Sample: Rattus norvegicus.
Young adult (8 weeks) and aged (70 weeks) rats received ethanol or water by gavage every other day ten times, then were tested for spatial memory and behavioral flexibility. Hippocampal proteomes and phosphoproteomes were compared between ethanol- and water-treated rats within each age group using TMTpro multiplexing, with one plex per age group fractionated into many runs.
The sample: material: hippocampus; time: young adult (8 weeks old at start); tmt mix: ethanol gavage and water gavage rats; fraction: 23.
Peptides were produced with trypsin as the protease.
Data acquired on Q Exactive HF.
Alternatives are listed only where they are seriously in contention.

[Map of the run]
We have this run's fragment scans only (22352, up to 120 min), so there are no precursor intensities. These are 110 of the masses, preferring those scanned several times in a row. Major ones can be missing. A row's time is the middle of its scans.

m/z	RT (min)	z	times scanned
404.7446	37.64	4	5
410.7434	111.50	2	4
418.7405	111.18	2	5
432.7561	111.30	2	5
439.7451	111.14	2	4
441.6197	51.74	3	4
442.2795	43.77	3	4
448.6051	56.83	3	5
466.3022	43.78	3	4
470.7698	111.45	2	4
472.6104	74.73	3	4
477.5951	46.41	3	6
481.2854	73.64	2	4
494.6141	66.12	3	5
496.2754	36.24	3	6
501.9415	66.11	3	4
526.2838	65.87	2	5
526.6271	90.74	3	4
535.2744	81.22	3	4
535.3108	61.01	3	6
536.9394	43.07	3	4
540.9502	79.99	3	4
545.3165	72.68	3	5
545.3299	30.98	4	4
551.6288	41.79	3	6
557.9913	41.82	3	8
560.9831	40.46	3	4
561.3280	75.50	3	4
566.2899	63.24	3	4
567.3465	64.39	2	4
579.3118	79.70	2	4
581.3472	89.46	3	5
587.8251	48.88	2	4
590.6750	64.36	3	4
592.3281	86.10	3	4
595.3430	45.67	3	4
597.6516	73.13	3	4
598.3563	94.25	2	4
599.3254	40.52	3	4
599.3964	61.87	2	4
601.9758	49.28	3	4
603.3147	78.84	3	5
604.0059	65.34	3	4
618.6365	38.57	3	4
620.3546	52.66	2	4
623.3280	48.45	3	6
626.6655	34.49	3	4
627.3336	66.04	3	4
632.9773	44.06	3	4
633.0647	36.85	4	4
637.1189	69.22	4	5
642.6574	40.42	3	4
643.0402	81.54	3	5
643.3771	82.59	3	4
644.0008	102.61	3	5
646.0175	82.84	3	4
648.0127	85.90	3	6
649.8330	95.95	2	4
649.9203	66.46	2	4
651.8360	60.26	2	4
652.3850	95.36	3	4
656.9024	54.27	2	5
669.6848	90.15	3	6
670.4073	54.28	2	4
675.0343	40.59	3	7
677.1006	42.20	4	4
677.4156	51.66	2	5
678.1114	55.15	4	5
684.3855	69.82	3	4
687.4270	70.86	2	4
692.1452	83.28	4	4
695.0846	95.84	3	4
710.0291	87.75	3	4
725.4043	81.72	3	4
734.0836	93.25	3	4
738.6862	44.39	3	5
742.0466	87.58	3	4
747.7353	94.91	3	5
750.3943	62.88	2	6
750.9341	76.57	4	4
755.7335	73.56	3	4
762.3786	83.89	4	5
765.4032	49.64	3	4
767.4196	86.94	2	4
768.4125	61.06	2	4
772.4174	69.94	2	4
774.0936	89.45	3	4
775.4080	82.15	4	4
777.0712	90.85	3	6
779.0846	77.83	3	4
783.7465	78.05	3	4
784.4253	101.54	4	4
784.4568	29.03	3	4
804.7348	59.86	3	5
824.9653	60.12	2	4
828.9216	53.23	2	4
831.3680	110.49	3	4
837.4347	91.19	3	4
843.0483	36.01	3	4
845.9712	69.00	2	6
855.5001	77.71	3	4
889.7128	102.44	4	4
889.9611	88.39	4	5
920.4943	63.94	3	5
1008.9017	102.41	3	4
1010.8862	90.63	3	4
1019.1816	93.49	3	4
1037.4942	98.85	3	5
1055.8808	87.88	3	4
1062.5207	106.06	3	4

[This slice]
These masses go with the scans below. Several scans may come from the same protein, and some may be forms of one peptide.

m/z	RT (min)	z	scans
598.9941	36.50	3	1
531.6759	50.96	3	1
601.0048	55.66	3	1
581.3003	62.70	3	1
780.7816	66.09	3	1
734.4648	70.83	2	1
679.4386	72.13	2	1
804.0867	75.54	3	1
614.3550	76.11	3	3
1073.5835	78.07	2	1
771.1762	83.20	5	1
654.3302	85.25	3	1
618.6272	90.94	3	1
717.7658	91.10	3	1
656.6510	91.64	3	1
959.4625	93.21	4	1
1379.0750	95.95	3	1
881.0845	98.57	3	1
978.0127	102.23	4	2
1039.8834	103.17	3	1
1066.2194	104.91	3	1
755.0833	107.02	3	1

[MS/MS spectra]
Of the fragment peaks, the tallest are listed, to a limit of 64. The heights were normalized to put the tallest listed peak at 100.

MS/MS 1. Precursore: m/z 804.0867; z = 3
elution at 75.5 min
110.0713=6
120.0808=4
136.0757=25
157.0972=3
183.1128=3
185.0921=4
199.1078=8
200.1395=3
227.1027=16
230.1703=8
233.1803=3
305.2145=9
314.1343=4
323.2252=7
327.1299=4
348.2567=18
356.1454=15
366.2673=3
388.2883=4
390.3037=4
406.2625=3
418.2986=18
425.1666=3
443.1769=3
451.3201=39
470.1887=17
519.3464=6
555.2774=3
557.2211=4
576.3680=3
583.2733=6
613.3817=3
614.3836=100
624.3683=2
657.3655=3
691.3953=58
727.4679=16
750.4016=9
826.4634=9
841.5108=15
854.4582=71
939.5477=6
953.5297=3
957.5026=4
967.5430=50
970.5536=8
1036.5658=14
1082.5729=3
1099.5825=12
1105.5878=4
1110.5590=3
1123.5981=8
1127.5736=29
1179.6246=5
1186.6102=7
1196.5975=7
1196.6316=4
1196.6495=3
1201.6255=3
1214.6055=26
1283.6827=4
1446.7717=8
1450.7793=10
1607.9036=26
Labelled peaks: 451.3201 y(1), 614.3836 y(2), 727.4679 y(3), 841.5108 y(4), 970.5536 y(5), 1196.6495 y(7), 1283.6827 y(8), 418.2986 b(1), 519.3464 b(2), 576.3680 b(3), 691.3953 b(4), 854.4582 b(5), 967.5430 b(6), 1127.5736 b(7), 1214.6055 b(8), 953.5297 y(5)-NH3, 1082.5729 y(6)-NH3, 1179.6246 y(7)-NH3, 1196.5975 b(8)-H2O, 390.3037 a(1), 826.4634 a(5), 939.5477 a(6), 1099.5825 a(7), 1186.6102 a(8), 157.0972 SP-CO internal, 185.0921 SP internal, 199.1078 PE-CO internal, 227.1027 PE internal, 314.1343 SPE internal, 356.1454 PEE internal, 443.1769 SPEE internal, 470.1887 PEEN internal, 583.2733 PEENI internal, 136.0757 imm Y, 305.2145 whole tag
First choice: [TMTpro]-ITGDYLC[Carbamidomethyl]SPEENIYK[TMTpro]
Confidence in the match: confident

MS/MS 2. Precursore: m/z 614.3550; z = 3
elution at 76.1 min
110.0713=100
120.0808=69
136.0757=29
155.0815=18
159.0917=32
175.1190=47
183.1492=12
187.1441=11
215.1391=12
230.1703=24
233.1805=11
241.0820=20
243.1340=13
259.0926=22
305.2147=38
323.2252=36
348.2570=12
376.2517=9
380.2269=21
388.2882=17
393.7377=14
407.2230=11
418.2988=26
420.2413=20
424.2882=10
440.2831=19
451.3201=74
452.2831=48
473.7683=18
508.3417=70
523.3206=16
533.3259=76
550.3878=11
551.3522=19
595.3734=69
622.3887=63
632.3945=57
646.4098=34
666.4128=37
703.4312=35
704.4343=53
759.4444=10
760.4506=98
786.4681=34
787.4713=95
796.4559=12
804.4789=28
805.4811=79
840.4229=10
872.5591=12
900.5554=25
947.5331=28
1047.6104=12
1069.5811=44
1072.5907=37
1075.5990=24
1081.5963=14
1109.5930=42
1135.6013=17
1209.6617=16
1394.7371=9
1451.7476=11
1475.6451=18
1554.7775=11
Labelled peaks: 451.3201 y(1), 508.3417 y(2), 595.3734 y(3), 666.4128 y(4), 1209.6617 y(9), 418.2988 b(1), 533.3259 b(2), 632.3945 b(3), 703.4312 b(4), 804.4789 b(5), 786.4681 b(5)-H2O, 305.2147 whole tag
First choice: [TMTpro]-LDVATLEEASGK[TMTpro]
Confidence in the match: confident

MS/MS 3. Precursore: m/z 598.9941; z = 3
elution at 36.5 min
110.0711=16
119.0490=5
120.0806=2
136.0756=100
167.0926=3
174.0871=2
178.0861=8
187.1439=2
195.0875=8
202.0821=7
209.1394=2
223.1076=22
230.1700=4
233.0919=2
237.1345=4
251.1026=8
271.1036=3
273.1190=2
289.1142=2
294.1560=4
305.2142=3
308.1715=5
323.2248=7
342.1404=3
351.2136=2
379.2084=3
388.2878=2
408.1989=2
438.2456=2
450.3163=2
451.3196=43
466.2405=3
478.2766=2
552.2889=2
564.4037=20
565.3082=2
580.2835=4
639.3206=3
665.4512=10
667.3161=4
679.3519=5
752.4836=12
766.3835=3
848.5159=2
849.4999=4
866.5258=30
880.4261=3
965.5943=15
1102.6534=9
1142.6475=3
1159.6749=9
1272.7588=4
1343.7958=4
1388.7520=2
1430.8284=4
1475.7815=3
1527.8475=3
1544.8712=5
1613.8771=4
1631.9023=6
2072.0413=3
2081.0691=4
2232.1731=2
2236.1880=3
Labelled peaks: 451.3196 y(1), 564.4037 y(2), 665.4512 y(3), 752.4836 y(4), 866.5258 y(5), 965.5943 y(6), 1102.6534 y(7), 1159.6749 y(8), 1272.7588 y(9), 1343.7958 y(10), 1430.8284 y(11), 1544.8712 y(12), 1631.9023 y(13), 251.1026 b(2), 848.5159 y(5)-H2O, 849.4999 y(5)-NH3, 1142.6475 y(8)-NH3, 1527.8475 y(12)-NH3, 233.0919 b(2)-H2O, 223.1076 a(2), 167.0926 GH-CO internal, 174.0871 SN-CO internal, 195.0875 GH internal, 202.0821 SN internal, 209.1394 HV-CO internal, 237.1345 HV internal, 271.1036 SNS-H2O internal, 273.1190 NSA internal, 289.1142 SNS internal, 294.1560 GHV internal, 308.1715 LGH internal, 379.2084 ALGH internal, 408.1989 GHVN internal, 110.0711 imm H, 136.0756 imm Y, 305.2142 whole tag
First choice: YSNSALGHVNSTIK[TMTpro]
Confidence in the match: confident

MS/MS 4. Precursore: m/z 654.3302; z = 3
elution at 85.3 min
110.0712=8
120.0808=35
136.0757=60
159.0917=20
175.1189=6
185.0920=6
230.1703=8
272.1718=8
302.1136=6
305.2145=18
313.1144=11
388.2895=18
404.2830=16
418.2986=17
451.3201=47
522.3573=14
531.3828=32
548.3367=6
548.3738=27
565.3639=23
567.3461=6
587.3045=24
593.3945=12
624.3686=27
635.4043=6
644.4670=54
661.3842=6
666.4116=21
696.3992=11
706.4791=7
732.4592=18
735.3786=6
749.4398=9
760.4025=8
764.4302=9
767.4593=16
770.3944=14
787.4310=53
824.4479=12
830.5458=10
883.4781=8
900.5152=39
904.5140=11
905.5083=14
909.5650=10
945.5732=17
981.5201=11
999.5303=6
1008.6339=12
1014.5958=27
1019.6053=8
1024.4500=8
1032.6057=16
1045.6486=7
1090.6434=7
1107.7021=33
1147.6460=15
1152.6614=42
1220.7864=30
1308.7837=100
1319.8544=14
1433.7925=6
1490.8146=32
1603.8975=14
Labelled peaks: 175.1189 y(1), 735.3786 y(6), 1024.4500 y(8), 404.2830 b(1), 567.3461 b(2), 824.4479 b(4), 120.0808 imm F, 136.0757 imm Y, 305.2145 whole tag
First choice: [TMTpro]-VYEQLC[Carbamidomethyl]EFVEANR
Confidence in the match: probable

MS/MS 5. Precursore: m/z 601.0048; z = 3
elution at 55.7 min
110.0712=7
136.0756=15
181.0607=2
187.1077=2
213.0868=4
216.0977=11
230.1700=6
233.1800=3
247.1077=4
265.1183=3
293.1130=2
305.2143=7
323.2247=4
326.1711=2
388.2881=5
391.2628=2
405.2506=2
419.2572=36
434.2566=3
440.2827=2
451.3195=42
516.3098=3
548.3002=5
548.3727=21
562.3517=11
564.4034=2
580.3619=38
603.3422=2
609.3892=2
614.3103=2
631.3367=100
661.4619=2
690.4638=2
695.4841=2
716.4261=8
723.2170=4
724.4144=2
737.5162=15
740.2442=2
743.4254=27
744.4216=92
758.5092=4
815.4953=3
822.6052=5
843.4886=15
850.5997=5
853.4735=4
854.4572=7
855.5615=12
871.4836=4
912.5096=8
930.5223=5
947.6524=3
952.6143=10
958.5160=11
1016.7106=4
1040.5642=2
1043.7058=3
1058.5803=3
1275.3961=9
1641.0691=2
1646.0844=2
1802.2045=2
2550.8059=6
Labelled peaks: 451.3195 y(1), 580.3619 y(2), 743.4254 y(3), 871.4836 y(4), 958.5160 y(5), 419.2572 b(1), 516.3098 b(2), 631.3367 b(3), 744.4216 b(4), 843.4886 b(5), 930.5223 b(6), 1058.5803 b(7), 562.3517 y(2)-H2O, 853.4735 y(4)-H2O, 854.4572 y(4)-NH3, 614.3103 b(3)-NH3, 912.5096 b(6)-H2O, 1040.5642 b(7)-H2O, 391.2628 a(1), 603.3422 a(3), 716.4261 a(4), 815.4953 a(5), 187.1077 VS internal, 213.0868 PD internal, 216.0977 SQ internal, 265.1183 YE-CO internal, 293.1130 YE internal, 326.1711 PDL internal, 136.0756 imm Y, 305.2143 whole tag
First choice: [TMTpro]-NPDLVSQYEK[TMTpro]
Confidence in the match: confident

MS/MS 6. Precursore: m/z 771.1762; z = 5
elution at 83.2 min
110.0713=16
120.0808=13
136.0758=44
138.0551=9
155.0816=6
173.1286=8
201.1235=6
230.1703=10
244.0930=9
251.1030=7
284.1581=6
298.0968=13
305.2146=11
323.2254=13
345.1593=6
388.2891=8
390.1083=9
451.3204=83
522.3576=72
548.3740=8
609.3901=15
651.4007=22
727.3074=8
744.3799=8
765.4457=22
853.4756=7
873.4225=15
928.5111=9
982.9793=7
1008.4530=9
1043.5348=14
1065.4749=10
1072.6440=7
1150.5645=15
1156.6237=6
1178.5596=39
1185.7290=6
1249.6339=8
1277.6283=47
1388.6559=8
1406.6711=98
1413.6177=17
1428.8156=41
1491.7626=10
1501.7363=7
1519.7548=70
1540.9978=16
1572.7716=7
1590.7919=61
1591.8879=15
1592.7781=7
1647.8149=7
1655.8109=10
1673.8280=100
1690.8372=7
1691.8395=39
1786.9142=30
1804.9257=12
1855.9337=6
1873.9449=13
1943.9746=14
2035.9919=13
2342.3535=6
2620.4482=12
Labelled peaks: 451.3204 y(1), 522.3576 y(2), 651.4007 y(3), 765.4457 y(4), 928.5111 y(5), 1043.5348 y(6), 1156.6237 y(7), 1008.4530 b(5), 1065.4749 b(6), 1178.5596 b(7), 1277.6283 b(8), 1406.6711 b(9), 1519.7548 b(10), 1590.7919 b(11), 1691.8395 b(12), 1804.9257 b(13), 982.9793 b(14)++, 2035.9919 b(15), 1388.6559 b(9)-H2O, 1501.7363 b(10)-H2O, 1572.7716 b(11)-H2O, 1673.8280 b(12)-H2O, 1786.9142 b(13)-H2O, 1150.5645 a(7), 1249.6339 a(8), 1491.7626 a(10), 244.0930 NE internal, 345.1593 IC[Carbamidomethyl]A internal, 390.1083 C[Carbamidomethyl]ND internal, 110.0713 imm H, 136.0758 imm Y, 305.2146 whole tag
First choice: [TMTpro]-C[Carbamidomethyl]HQYDGLVELATIC[Carbamidomethyl]ALC[Carbamidomethyl]NDSALDYNEAK[TMTpro]
Confidence in the match: confident

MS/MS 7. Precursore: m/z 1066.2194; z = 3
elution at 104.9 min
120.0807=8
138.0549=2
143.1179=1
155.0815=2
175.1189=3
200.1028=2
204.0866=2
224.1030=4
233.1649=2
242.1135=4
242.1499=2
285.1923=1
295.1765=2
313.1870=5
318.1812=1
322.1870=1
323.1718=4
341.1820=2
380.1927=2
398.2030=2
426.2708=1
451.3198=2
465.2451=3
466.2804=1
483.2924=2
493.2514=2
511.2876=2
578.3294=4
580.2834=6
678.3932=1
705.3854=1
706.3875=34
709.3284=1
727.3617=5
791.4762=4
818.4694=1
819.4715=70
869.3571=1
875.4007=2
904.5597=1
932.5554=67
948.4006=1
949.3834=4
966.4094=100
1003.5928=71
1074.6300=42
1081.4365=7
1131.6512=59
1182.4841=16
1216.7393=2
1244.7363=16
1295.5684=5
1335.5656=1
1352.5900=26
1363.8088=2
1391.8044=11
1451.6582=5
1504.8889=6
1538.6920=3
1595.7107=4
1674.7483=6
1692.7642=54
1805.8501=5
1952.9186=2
Labelled peaks: 175.1189 y(1), 322.1870 y(2), 493.2514 y(4), 580.2834 y(5), 709.3284 y(6), 869.3571 y(7), 966.4094 y(8), 1081.4365 y(9), 1182.4841 y(10), 1295.5684 y(11), 1352.5900 y(12), 1451.6582 y(13), 1538.6920 y(14), 1595.7107 y(15), 1692.7642 y(16), 1805.8501 y(17), 1952.9186 y(18), 465.2451 b(1), 578.3294 b(2), 706.3875 b(3), 819.4715 b(4), 932.5554 b(5), 1003.5928 b(6), 1074.6300 b(7), 1131.6512 b(8), 1244.7363 b(9), 1391.8044 b(10), 1504.8889 b(11), 948.4006 y(8)-H2O, 949.3834 y(8)-NH3, 1335.5656 y(12)-NH3, 1674.7483 y(16)-H2O, 678.3932 a(3), 791.4762 a(4), 904.5597 a(5), 1216.7393 a(9), 1363.8088 a(10), 155.0815 PG internal, 200.1028 AAG internal, 224.1030 PGS-H2O internal, 242.1135 PGS internal, 242.1499 LQ internal, 313.1870 LAAG internal, 318.1812 GLF internal, 341.1820 PGSV internal, 398.2030 PGSVG internal, 426.2708 QILA internal, 511.2876 PGSVGI internal, 120.0807 imm F
First choice: [TMTpro]-C[Carbamidomethyl]LQILAAGLFLPGSVGITDPC[Carbamidomethyl]ESGNFR
Confidence in the match: confident

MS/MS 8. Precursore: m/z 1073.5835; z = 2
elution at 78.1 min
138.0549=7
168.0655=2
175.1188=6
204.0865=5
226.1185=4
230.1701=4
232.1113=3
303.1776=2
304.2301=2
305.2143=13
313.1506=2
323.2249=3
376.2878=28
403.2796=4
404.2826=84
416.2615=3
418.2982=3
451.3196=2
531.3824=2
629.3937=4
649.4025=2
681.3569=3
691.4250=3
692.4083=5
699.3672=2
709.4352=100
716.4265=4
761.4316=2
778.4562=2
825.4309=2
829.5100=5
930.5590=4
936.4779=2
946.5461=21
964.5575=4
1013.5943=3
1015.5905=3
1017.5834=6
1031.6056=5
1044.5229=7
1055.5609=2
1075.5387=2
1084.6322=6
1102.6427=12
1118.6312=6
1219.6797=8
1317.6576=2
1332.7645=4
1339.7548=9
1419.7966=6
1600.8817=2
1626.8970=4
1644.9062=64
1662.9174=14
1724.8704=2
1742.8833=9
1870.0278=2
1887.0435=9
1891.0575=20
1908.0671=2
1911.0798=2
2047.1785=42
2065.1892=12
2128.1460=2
Labelled peaks: 175.1188 y(1), 303.1776 y(2), 416.2615 y(3), 709.4352 y(6), 1044.5229 y(9), 1317.6576 y(12), 1742.8833 y(16), 404.2826 b(1), 629.3937 b(3), 716.4265 b(4), 829.5100 b(5), 930.5590 b(6), 1031.6056 b(7), 1102.6427 b(8), 692.4083 y(6)-NH3, 778.4562 y(7)-H3PO4, 946.5461 y(9)-H3PO4, 1017.5834 y(10)-H3PO4, 1118.6312 y(11)-H3PO4, 1219.6797 y(12)-H3PO4, 1332.7645 y(13)-H3PO4, 1419.7966 y(14)-H3PO4, 1644.9062 y(16)-H3PO4, 1724.8704 y(16)-H2O, 1013.5943 b(7)-H2O, 1084.6322 b(8)-H2O, 1339.7548 b(11)-H3PO4, 376.2878 a(1), 226.1185 PQ internal, 313.1506 PQS internal, 305.2143 whole tag
First choice: [TMTpro]-VPQSLTTAPAS[Phospho]PPVLQR
Confidence in the match: confident

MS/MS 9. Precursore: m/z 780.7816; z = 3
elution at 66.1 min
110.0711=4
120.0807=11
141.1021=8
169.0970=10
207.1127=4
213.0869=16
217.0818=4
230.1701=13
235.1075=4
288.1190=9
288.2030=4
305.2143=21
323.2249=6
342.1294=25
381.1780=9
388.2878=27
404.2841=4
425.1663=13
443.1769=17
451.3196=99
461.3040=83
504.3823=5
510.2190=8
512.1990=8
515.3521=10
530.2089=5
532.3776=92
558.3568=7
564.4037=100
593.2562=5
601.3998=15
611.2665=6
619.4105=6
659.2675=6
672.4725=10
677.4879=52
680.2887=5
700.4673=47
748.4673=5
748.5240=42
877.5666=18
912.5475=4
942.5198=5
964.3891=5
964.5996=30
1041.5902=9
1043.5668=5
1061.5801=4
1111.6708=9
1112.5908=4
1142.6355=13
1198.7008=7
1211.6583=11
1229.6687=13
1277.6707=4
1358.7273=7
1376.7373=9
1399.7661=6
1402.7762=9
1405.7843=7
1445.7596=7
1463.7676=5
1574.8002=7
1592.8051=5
Labelled peaks: 451.3196 y(1), 564.4037 y(2), 677.4879 y(3), 748.5240 y(4), 877.5666 y(5), 964.5996 y(6), 1111.6708 y(7), 1198.7008 y(8), 532.3776 b(2), 700.4673 b(4), 912.5475 b(6), 1041.5902 b(7), 1142.6355 b(8), 1229.6687 b(9), 1376.7373 b(10), 1463.7676 b(11), 1592.8051 b(12), 515.3521 b(2)-NH3, 1211.6583 b(9)-H2O, 1358.7273 b(10)-H2O, 1445.7596 b(11)-H2O, 1574.8002 b(12)-H2O, 504.3823 a(2), 672.4725 a(4), 141.1021 PA-CO internal, 169.0970 PA internal, 207.1127 SF-CO internal, 213.0869 PD internal, 217.0818 SE internal, 235.1075 SF internal, 288.1190 SEA internal, 342.1294 PDE internal, 381.1780 PAPD internal, 443.1769 PDET internal, 510.2190 PAPDE internal, 530.2089 PDETS internal, 601.3998 K[TMTpro]PA internal, 611.2665 PAPDET internal, 120.0807 imm F, 305.2143 whole tag
First choice: VK[TMTpro]PAPDETSFSEALLK[TMTpro]
Confidence in the match: confident

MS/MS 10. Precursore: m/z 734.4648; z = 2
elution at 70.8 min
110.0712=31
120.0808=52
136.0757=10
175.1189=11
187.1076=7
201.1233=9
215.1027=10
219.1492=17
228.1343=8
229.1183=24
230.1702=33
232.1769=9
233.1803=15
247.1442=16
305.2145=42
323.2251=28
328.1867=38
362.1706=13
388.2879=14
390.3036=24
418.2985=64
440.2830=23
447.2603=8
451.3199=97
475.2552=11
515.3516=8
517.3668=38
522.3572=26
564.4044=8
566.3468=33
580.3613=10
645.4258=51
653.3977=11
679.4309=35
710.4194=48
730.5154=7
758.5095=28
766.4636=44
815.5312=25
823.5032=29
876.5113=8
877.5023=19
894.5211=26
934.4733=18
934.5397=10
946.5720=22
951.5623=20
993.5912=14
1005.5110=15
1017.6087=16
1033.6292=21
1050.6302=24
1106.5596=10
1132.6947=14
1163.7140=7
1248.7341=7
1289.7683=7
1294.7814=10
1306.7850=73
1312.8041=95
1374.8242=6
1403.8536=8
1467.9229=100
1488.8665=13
Labelled peaks: 451.3199 y(1), 522.3572 y(2), 653.3977 y(3), 710.4194 y(4), 823.5032 y(5), 951.5623 y(6), 1050.6302 y(7), 418.2985 b(1), 517.3668 b(2), 645.4258 b(3), 758.5095 b(4), 815.5312 b(5), 946.5720 b(6), 1017.6087 b(7), 934.5397 y(6)-NH3, 390.3036 a(1), 730.5154 a(4), 1467.9229 prec, 305.2145 whole tag
First choice: [TMTpro]-LVQLGMAK[TMTpro]
Confidence in the match: confident

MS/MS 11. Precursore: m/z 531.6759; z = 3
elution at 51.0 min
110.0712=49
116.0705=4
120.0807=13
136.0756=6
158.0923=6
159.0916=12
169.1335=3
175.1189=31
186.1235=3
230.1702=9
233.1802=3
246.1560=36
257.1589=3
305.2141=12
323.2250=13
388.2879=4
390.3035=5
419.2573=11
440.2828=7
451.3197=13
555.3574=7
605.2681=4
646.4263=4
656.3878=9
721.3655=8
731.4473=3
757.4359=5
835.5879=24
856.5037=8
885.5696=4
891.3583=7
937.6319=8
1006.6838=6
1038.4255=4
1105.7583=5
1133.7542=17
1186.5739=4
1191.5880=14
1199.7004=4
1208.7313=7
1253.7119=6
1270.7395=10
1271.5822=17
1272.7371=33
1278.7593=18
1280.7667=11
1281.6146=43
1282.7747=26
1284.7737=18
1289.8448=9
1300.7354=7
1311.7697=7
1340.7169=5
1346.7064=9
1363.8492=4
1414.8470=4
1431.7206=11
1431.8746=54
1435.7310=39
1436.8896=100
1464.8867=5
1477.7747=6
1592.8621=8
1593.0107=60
Labelled peaks: 175.1189 y(1), 656.3878 y(5), 757.4359 y(6), 856.5037 y(7), 937.6319 b(3), 1133.7542 b(5), 158.0923 y(1)-NH3, 257.1589 y(2)-NH3, 1105.7583 a(5), 1593.0107 prec, 159.0916 imm W, 305.2141 whole tag
First choice: [TMTpro]-K[TMTpro]VTPVWVR
Confidence in the match: probable

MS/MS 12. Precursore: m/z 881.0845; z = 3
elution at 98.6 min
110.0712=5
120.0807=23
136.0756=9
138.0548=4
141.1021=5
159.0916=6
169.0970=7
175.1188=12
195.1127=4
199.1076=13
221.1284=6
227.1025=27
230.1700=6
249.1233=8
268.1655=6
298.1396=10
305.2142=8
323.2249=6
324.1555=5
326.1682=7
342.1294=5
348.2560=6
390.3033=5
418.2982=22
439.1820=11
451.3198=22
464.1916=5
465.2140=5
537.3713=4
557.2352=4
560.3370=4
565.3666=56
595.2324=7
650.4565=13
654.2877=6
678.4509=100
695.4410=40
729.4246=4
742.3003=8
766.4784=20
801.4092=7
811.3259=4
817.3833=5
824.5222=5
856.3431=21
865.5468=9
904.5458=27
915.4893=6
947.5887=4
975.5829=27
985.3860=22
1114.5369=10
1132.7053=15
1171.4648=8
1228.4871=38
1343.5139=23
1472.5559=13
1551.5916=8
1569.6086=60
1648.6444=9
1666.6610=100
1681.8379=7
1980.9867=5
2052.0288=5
Labelled peaks: 175.1188 y(1), 464.1916 y(3), 595.2324 y(4), 742.3003 y(5), 856.3431 y(6), 985.3860 y(7), 1171.4648 y(8), 1228.4871 y(9), 1343.5139 y(10), 1472.5559 y(11), 1569.6086 y(12), 1666.6610 y(13), 418.2982 b(1), 565.3666 b(2), 678.4509 b(3), 904.5458 b(5), 975.5829 b(6), 1551.5916 y(12)-H2O, 1648.6444 y(13)-H2O, 390.3033 a(1), 537.3713 a(2), 650.4565 a(3), 947.5887 a(6), 141.1021 AP-CO internal, 169.0970 AP internal, 195.1127 PP internal, 199.1076 PE-CO internal, 227.1025 PE internal, 298.1396 PEA internal, 324.1555 PPE internal, 342.1294 PED internal, 439.1820 PPED internal, 120.0807 imm F, 159.0916 imm W, 305.2142 whole tag
First choice: [TMTpro]-LFIPEAPPEDGWENFMC[Carbamidomethyl]ER
Confidence in the match: confident

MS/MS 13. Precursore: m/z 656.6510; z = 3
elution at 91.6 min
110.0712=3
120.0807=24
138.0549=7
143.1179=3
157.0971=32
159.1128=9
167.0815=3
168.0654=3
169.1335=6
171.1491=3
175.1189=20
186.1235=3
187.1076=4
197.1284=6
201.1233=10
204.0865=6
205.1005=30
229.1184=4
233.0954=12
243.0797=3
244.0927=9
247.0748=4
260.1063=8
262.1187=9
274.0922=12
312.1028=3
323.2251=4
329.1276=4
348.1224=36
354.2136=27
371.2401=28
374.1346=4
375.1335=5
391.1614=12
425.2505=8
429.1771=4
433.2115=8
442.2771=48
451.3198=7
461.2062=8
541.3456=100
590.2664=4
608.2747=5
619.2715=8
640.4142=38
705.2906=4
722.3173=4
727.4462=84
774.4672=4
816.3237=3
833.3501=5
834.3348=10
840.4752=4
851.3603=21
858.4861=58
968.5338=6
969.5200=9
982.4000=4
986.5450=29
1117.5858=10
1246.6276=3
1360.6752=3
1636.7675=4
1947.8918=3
Labelled peaks: 175.1189 y(1), 371.2401 y(3), 186.1235 y(3)++, 442.2771 y(4), 541.3456 y(5), 640.4142 y(6), 727.4462 y(7), 858.4861 y(8), 986.5450 y(9), 1117.5858 y(10), 1246.6276 y(11), 1360.6752 y(12), 233.0954 b(2), 348.1224 b(3), 461.2062 b(4), 608.2747 b(5), 722.3173 b(6), 851.3603 b(7), 982.4000 b(8), 354.2136 y(3)-NH3, 425.2505 y(4)-NH3, 840.4752 y(8)-H2O, 968.5338 y(9)-H2O, 969.5200 y(9)-NH3, 590.2664 b(5)-H2O, 705.2906 b(6)-NH3, 833.3501 b(7)-H2O, 834.3348 b(7)-NH3, 205.1005 a(2), 433.2115 a(4), 159.1128 SV-CO internal, 169.1335 PV-CO internal, 187.1076 SV internal, 197.1284 PV internal, 201.1233 DI-CO internal, 229.1184 DI internal, 244.0927 NE internal, 247.0748 MD internal, 260.1063 MQ internal, 262.1187 FN internal, 375.1335 NEM internal, 391.1614 FNE internal, 120.0807 imm F
First choice: TMDIFNEMQMSVVAPVR
Confidence in the match: confident

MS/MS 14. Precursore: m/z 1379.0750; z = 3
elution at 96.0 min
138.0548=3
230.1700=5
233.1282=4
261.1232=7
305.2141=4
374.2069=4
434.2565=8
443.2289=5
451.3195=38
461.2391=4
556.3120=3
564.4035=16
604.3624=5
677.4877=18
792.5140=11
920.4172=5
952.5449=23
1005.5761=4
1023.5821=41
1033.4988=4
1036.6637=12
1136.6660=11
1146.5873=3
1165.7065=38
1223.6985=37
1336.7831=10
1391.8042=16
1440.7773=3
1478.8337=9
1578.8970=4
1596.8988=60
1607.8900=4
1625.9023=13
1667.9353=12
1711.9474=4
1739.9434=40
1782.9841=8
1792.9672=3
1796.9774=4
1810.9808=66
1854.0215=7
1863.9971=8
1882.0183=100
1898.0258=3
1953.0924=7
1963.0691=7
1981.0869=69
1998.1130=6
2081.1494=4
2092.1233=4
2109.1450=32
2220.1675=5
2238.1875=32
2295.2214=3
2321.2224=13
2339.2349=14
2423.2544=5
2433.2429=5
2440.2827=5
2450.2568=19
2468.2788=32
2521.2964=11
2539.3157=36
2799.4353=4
Labelled peaks: 451.3195 y(1), 564.4035 y(2), 677.4877 y(3), 792.5140 y(4), 952.5449 y(5), 1023.5821 y(6), 1136.6660 y(7), 1223.6985 y(8), 1336.7831 y(9), 1596.8988 y(11), 1667.9353 y(12), 1796.9774 y(13), 1898.0258 y(14), 434.2565 b(1), 604.3624 b(3), 1036.6637 b(4), 1165.7065 b(5), 1391.8042 b(7), 1478.8337 b(8), 1625.9023 b(9), 1739.9434 b(10), 1810.9808 b(11), 1882.0183 b(12), 1981.0869 b(13), 2109.1450 b(14), 2238.1875 b(15), 2339.2349 b(16), 2468.2788 b(17), 2539.3157 b(18), 2799.4353 b(20), 1005.5761 y(6)-H2O, 1578.8970 y(11)-H2O, 1607.8900 b(9)-H2O, 1792.9672 b(11)-H2O, 1863.9971 b(12)-H2O, 1963.0691 b(13)-H2O, 2092.1233 b(14)-NH3, 2220.1675 b(15)-H2O, 2321.2224 b(16)-H2O, 2450.2568 b(17)-H2O, 2521.2964 b(18)-H2O, 1711.9474 a(10), 1782.9841 a(11), 1854.0215 a(12), 1953.0924 a(13), 2081.1494 a(14), 2440.2827 a(17), 233.1282 PY-CO internal, 261.1232 PY internal, 374.2069 PYI internal, 461.2391 PYIS internal, 305.2141 whole tag
First choice: [TMTpro]-EGIK[TMTpro]EPESFNAAVQETEAPYISIAC[Carbamidomethyl]DLIK[TMTpro]
Confidence in the match: confident

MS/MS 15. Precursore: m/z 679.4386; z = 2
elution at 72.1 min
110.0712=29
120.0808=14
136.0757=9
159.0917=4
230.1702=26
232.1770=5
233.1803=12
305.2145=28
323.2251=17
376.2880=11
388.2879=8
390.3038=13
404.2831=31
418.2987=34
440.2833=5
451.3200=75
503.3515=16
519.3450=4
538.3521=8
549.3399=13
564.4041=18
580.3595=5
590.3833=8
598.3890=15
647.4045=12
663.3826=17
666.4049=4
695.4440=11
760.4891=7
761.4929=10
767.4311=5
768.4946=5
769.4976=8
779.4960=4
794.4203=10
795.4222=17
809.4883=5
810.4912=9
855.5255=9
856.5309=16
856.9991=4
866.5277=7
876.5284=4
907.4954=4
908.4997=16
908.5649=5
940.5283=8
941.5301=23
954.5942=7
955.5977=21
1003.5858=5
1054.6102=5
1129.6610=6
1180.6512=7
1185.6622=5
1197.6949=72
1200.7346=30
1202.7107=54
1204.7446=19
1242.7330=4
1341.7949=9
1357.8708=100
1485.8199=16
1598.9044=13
Labelled peaks: 451.3200 y(1), 598.3890 y(2), 768.4946 y(4), 855.5255 y(5), 954.5942 y(6), 404.2831 b(1), 503.3515 b(2), 590.3833 b(3), 647.4045 b(4), 760.4891 b(5), 376.2880 a(1), 1357.8708 prec, 120.0808 imm F, 305.2145 whole tag
First choice: [TMTpro]-VVSGLFK[TMTpro]
Confidence in the match: confident

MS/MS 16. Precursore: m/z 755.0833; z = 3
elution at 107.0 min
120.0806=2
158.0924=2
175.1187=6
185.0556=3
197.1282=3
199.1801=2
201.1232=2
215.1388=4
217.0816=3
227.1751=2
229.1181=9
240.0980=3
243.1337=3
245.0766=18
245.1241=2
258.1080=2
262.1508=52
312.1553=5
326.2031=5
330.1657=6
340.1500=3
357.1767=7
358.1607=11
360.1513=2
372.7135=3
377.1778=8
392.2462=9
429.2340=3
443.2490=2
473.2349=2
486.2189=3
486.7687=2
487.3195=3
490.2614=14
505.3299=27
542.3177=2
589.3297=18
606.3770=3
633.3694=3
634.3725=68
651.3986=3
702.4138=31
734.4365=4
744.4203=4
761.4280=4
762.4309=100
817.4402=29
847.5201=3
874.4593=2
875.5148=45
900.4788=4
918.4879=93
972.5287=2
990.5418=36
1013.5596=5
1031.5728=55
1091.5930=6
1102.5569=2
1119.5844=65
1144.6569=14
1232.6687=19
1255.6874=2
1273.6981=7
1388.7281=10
Labelled peaks: 175.1187 y(1), 262.1508 y(2), 377.1778 y(3), 490.2614 y(4), 589.3297 y(5), 702.4138 y(6), 817.4402 y(7), 918.4879 y(8), 1031.5728 y(9), 1144.6569 y(10), 1273.6981 y(11), 1388.7281 y(12), 392.2462 b(1), 505.3299 b(2), 634.3725 b(3), 762.4309 b(4), 875.5148 b(5), 990.5418 b(6), 1119.5844 b(7), 1232.6687 b(8), 158.0924 y(1)-NH3, 245.1241 y(2)-NH3, 360.1513 y(3)-NH3, 473.2349 y(4)-NH3, 900.4788 y(8)-H2O, 1013.5596 y(9)-H2O, 1255.6874 y(11)-H2O, 487.3195 b(2)-H2O, 744.4203 b(4)-H2O, 972.5287 b(6)-H2O, 1102.5569 b(7)-NH3, 606.3770 a(3), 734.4365 a(4), 847.5201 a(5), 1091.5930 a(7), 197.1282 IT-H2O internal, 199.1801 LI-CO internal, 201.1232 LD-CO internal, 215.1388 IT internal, 217.0816 TD internal, 227.1751 LI internal, 229.1181 LD internal, 240.0980 EQ-H2O internal, 243.1337 LE internal, 245.0766 DE internal, 258.1080 EQ internal, 312.1553 ITD-H2O internal, 330.1657 ITD internal, 340.1500 LDE-H2O internal, 357.1767 QLD internal, 358.1607 LDE internal, 429.2340 TDLV internal, 443.2490 LITD internal, 486.2189 EQLD internal
First choice: [TMTpro]-SLEQLDELITDLVIDSR
Confidence in the match: confident

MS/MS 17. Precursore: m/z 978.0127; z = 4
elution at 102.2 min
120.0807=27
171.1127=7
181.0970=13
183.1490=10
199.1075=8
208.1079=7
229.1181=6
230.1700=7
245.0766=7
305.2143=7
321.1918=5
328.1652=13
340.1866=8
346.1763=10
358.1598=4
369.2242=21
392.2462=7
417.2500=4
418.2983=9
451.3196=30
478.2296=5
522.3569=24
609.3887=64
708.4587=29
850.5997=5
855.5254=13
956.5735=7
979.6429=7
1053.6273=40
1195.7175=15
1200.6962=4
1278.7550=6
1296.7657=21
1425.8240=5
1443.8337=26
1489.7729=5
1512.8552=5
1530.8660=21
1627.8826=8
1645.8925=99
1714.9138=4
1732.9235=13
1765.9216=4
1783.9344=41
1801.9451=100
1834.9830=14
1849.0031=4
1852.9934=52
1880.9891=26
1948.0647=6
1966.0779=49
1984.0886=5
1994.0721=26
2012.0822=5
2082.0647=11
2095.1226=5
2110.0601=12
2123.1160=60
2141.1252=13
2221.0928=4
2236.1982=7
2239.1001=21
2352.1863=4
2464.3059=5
Labelled peaks: 451.3196 y(1), 522.3569 y(2), 609.3887 y(3), 708.4587 y(4), 855.5254 y(5), 956.5735 y(6), 1053.6273 y(7), 1200.6962 y(8), 418.2983 b(1), 850.5997 b(2), 979.6429 b(3), 1195.7175 b(5), 1296.7657 b(6), 1443.8337 b(7), 1530.8660 b(8), 1645.8925 b(9), 1732.9235 b(10), 2110.0601 b(13), 2239.1001 b(14), 2352.1863 b(15), 1278.7550 b(6)-H2O, 1425.8240 b(7)-H2O, 1512.8552 b(8)-H2O, 1627.8826 b(9)-H2O, 1714.9138 b(10)-H2O, 1801.9451 b(11)-H3PO4, 2012.0822 b(13)-H3PO4, 2141.1252 b(14)-H3PO4, 2221.0928 b(14)-H2O, 2082.0647 a(13), 171.1127 PT-CO internal, 181.0970 PT-H2O internal, 199.1075 PT internal, 229.1181 ID internal, 245.0766 DE internal, 328.1652 FPT-H2O internal, 340.1866 PIE internal, 346.1763 FPT internal, 358.1598 IDE internal, 120.0807 imm F, 305.2143 whole tag
First choice: [TMTpro]-IK[TMTpro]ESETFSDSS[Phospho]PIEIIDEFPTFVSAK[TMTpro]
Confidence in the match: probable

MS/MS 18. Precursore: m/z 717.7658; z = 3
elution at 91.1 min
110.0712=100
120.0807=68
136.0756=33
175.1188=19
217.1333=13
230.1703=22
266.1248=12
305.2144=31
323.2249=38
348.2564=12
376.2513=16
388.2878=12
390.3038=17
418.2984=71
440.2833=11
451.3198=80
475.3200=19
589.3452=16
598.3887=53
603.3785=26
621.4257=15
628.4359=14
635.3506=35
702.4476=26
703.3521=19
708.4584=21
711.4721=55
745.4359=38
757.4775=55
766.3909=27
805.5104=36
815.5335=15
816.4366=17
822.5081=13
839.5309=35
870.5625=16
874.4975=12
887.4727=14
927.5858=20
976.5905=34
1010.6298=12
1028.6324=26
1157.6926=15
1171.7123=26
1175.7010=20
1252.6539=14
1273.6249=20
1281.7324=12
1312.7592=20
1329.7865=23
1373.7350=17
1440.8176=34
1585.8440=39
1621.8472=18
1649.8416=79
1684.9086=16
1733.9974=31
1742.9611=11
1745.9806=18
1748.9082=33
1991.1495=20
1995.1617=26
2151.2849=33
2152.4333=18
Labelled peaks: 451.3198 y(1), 598.3887 y(2), 711.4721 y(3), 839.5309 y(4), 976.5905 y(5), 1281.7324 y(8), 1733.9974 y(12), 418.2984 b(1), 628.4359 b(3), 757.4775 b(4), 870.5625 b(5), 927.5858 b(6), 1028.6324 b(7), 1175.7010 b(8), 1312.7592 b(9), 1440.8176 b(10), 822.5081 y(4)-NH3, 1010.6298 b(7)-H2O, 1157.6926 b(8)-H2O, 390.3038 a(1), 2151.2849 prec, 266.1248 HQ internal, 110.0712 imm H, 120.0807 imm F, 305.2144 whole tag
First choice: [TMTpro]-LPLELGTFHQLFK[TMTpro]
Confidence in the match: confident

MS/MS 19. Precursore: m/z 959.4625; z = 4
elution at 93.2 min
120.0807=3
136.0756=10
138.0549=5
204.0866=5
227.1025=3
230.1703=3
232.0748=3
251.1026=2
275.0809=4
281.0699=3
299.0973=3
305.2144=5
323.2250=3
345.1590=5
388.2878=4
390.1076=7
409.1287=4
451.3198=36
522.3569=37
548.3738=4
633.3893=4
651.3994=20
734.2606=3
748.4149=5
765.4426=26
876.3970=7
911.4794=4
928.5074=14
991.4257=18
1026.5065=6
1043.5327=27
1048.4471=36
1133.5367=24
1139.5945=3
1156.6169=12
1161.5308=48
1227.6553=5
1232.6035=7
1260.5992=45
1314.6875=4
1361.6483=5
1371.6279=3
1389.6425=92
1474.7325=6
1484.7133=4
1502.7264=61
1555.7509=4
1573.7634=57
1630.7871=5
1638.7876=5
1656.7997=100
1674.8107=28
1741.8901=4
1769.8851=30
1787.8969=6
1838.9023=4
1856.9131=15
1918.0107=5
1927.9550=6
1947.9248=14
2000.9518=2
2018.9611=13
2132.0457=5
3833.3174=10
Relative to scan 6, the neutral mass is about 17.02 Da lighter. Shared peaks include scan 6's y(1), y(2), y(3), y(4), y(5), y(6) and y(7). Shifted by that mass: that scan's b(5) to 991.4257, b(6) to 1048.4471, b(7) to 1161.5308, b(8) to 1260.5992, b(9) to 1389.6425.
Labelled peaks: 451.3198 y(1), 522.3569 y(2), 651.3994 y(3), 765.4426 y(4), 928.5074 y(5), 1043.5327 y(6), 1156.6169 y(7), 1227.6553 y(8), 1314.6875 y(9), 876.3970 b(4), 991.4257 b(5), 1048.4471 b(6), 1161.5308 b(7), 1260.5992 b(8), 1389.6425 b(9), 1502.7264 b(10), 1573.7634 b(11), 1674.8107 b(12), 1787.8969 b(13), 1947.9248 b(14), 2018.9611 b(15), 2132.0457 b(16), 633.3893 y(3)-H2O, 748.4149 y(4)-NH3, 911.4794 y(5)-NH3, 1026.5065 y(6)-NH3, 1139.5945 y(7)-NH3, 1371.6279 b(9)-H2O, 1484.7133 b(10)-H2O, 1555.7509 b(11)-H2O, 1656.7997 b(12)-H2O, 1769.8851 b(13)-H2O, 2000.9518 b(15)-H2O, 1133.5367 a(7), 1232.6035 a(8), 1361.6483 a(9), 1474.7325 a(10), 232.0748 C[Carbamidomethyl]A internal, 275.0809 C[Carbamidomethyl]N internal, 345.1590 IC[Carbamidomethyl]A internal, 390.1076 C[Carbamidomethyl]ND internal, 136.0756 imm Y, 305.2144 whole tag
First choice: [TMTpro]-C[Carbamidomethyl]HQ[Ammonia-loss]YDGLVELATIC[Carbamidomethyl]ALC[Carbamidomethyl]NDSALDYNEAK[TMTpro]
Confidence in the match: likely

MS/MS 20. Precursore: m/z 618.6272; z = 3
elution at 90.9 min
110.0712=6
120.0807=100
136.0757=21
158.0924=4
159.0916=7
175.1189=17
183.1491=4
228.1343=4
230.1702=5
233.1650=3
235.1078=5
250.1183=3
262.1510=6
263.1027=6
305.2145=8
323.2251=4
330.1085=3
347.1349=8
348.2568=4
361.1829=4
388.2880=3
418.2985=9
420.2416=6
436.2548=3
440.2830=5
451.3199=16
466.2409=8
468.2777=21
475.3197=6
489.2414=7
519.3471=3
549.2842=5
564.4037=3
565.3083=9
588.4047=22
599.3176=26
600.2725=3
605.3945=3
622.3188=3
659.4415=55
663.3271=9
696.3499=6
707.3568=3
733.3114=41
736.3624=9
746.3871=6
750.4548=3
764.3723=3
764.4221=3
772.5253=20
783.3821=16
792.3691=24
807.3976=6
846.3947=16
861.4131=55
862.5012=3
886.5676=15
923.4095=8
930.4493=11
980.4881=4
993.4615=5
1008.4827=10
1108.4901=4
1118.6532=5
Labelled peaks: 175.1189 y(1), 361.1829 y(3), 489.2414 y(4), 733.3114 y(6), 846.3947 y(7), 993.4615 y(8), 1108.4901 y(9), 468.2777 b(1), 599.3176 b(2), 746.3871 b(3), 861.4131 b(4), 1008.4827 b(5), 158.0924 y(1)-NH3, 600.2725 y(5)-H2O, 440.2830 a(1), 980.4881 a(5), 235.1078 FD-CO internal, 263.1027 FD internal, 120.0807 imm F, 136.0757 imm Y, 305.2145 whole tag
First choice: [TMTpro]-YMFDFLDEQADR
Confidence in the match: confident

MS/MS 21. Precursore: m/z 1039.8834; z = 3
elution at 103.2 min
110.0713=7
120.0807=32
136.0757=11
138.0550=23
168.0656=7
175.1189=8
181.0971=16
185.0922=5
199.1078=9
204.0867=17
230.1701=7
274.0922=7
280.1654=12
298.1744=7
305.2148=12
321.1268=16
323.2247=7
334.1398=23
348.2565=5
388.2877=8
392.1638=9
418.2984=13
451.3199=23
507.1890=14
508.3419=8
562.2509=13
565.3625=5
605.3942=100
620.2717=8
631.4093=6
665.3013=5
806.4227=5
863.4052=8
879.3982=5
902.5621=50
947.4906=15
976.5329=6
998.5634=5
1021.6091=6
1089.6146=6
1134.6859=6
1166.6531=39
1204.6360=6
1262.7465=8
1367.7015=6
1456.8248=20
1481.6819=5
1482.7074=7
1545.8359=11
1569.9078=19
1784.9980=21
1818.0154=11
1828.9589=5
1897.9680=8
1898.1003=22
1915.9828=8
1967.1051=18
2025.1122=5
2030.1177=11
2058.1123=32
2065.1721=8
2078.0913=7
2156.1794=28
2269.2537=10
Labelled peaks: 418.2984 b(1), 631.4093 b(4), 1021.6091 b(7), 1134.6859 b(8), 1262.7465 b(9), 1456.8248 b(11), 1569.9078 b(12), 1784.9980 b(14), 2058.1123 b(16), 2030.1177 a(16), 110.0713 imm H, 136.0757 imm Y, 305.2148 whole tag
First choice: [TMTpro]-LAAAYNLLQHGITNLC[Carbamidomethyl]VIGGDGSLTGAN
Confidence in the match: probable

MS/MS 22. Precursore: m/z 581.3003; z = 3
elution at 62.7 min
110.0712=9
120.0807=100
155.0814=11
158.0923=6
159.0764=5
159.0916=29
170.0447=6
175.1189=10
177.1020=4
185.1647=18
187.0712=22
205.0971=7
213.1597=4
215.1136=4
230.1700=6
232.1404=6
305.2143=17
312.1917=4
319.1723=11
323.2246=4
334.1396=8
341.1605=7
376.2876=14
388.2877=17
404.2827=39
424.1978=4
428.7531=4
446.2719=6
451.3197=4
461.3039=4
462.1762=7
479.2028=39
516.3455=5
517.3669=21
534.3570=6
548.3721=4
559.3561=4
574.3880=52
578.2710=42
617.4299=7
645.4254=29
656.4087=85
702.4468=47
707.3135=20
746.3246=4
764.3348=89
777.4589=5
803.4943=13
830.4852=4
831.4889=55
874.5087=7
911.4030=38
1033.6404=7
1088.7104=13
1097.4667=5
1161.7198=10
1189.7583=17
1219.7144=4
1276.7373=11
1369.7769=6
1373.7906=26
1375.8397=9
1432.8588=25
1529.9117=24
Labelled peaks: 175.1189 y(1), 232.1404 y(2), 319.1723 y(3), 479.2028 y(4), 578.2710 y(5), 707.3135 y(6), 764.3348 y(7), 911.4030 y(8), 1097.4667 y(10), 404.2827 b(1), 517.3669 b(2), 574.3880 b(3), 645.4254 b(4), 702.4468 b(5), 831.4889 b(6), 158.0923 y(1)-NH3, 215.1136 y(2)-NH3, 462.1762 y(4)-NH3, 746.3246 y(7)-H2O, 376.2876 a(1), 617.4299 a(4), 803.4943 a(6), 159.0764 GE-CO internal, 177.1020 FG-CO internal, 187.0712 GE internal, 205.0971 FG internal, 334.1396 GEF internal, 120.0807 imm F, 305.2143 whole tag
First choice: [TMTpro]-VIGAGEFGEVC[Carbamidomethyl]SGR
Confidence in the match: confident

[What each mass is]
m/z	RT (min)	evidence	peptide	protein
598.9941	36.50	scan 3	YSNSALGHVNSTIK[TMTpro]	Rtn4
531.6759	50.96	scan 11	[TMTpro]-K[TMTpro]VTPVWVR	Sacs
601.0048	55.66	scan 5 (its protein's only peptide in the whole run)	[TMTpro]-NPDLVSQYEK[TMTpro]	Amz2 (rests on one peptide)
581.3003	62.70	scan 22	[TMTpro]-VIGAGEFGEVC[Carbamidomethyl]SGR	Epha7 (or a close relative)
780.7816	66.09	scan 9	VK[TMTpro]PAPDETSFSEALLK[TMTpro]	Ilf2
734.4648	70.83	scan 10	[TMTpro]-LVQLGMAK[TMTpro]	Sacs
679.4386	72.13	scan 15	[TMTpro]-VVSGLFK[TMTpro]	Sacs
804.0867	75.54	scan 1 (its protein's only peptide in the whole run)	[TMTpro]-ITGDYLC[Carbamidomethyl]SPEENIYK[TMTpro]	Unc119 (rests on one peptide)
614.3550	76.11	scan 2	[TMTpro]-LDVATLEEASGK[TMTpro]	Epha7
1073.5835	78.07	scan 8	[TMTpro]-VPQSLTTAPAS[Phospho]PPVLQR	Ajm1
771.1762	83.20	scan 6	[TMTpro]-C[Carbamidomethyl]HQYDGLVELATIC[Carbamidomethyl]ALC[Carbamidomethyl]NDSALDYNEAK[TMTpro]	Atp2a2
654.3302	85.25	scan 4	[TMTpro]-VYEQLC[Carbamidomethyl]EFVEANR	Ajm1
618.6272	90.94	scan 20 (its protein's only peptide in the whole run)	[TMTpro]-YMFDFLDEQADR	Plxna2 (rests on one peptide)
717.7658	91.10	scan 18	[TMTpro]-LPLELGTFHQLFK[TMTpro]	Sacs
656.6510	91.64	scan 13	TMDIFNEMQMSVVAPVR	Rtn4
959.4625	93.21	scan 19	[TMTpro]-C[Carbamidomethyl]HQ[Ammonia-loss]YDGLVELATIC[Carbamidomethyl]ALC[Carbamidomethyl]NDSALDYNEAK[TMTpro] (uncertain)	Atp2a2, if the peptide is right
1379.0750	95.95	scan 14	[TMTpro]-EGIK[TMTpro]EPESFNAAVQETEAPYISIAC[Carbamidomethyl]DLIK[TMTpro]	Rtn4
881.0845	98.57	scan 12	[TMTpro]-LFIPEAPPEDGWENFMC[Carbamidomethyl]ER	Pfkl
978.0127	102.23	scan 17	[TMTpro]-IK[TMTpro]ESETFSDSS[Phospho]PIEIIDEFPTFVSAK[TMTpro]	Rtn4
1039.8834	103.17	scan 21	[TMTpro]-LAAAYNLLQHGITNLC[Carbamidomethyl]VIGGDGSLTGAN	Pfkl
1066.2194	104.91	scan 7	[TMTpro]-C[Carbamidomethyl]LQILAAGLFLPGSVGITDPC[Carbamidomethyl]ESGNFR	Ilf2
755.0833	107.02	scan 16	[TMTpro]-SLEQLDELITDLVIDSR	Ajm1

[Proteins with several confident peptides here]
- Scans 2 and 22: 2 peptides of Ephrin type-A receptor 7 (Epha7, P54759). These scans cover residues 530-541 and 638-651 of its 998 residues. 1 of the peptides could also come from a close relative.
- Scans 3, 13, 14 and 17: 4 peptides of Reticulon-4 (Rtn4, Q9JK11). These scans cover residues 347-363, 652-680, 827-852 and 1062-1075 of its 1163 residues.
- Scans 4, 8 and 16: 3 peptides of Apical junction component 1 homolog (Ajm1, D3ZTF0). These scans cover residues 99-115, 576-592 and 918-930 of its 974 residues.
- Scans 7 and 9: 2 peptides of Interleukin enhancer-binding factor 2 (Ilf2, A0A0G2K368). These scans cover residues 44-59 and 271-297 of its 390 residues.
- Scans 10, 11, 15 and 18: 4 peptides of Sacsin (Sacs, D4A1D3). These scans cover residues 626-633, 2158-2165, 3838-3850 and 3890-3896 of its 4590 residues.
- Scans 12 and 21: 2 peptides of ATP-dependent 6-phosphofructokinase, liver type (Pfkl, P30835). These scans cover residues 99-126 and 228-246 of its 780 residues.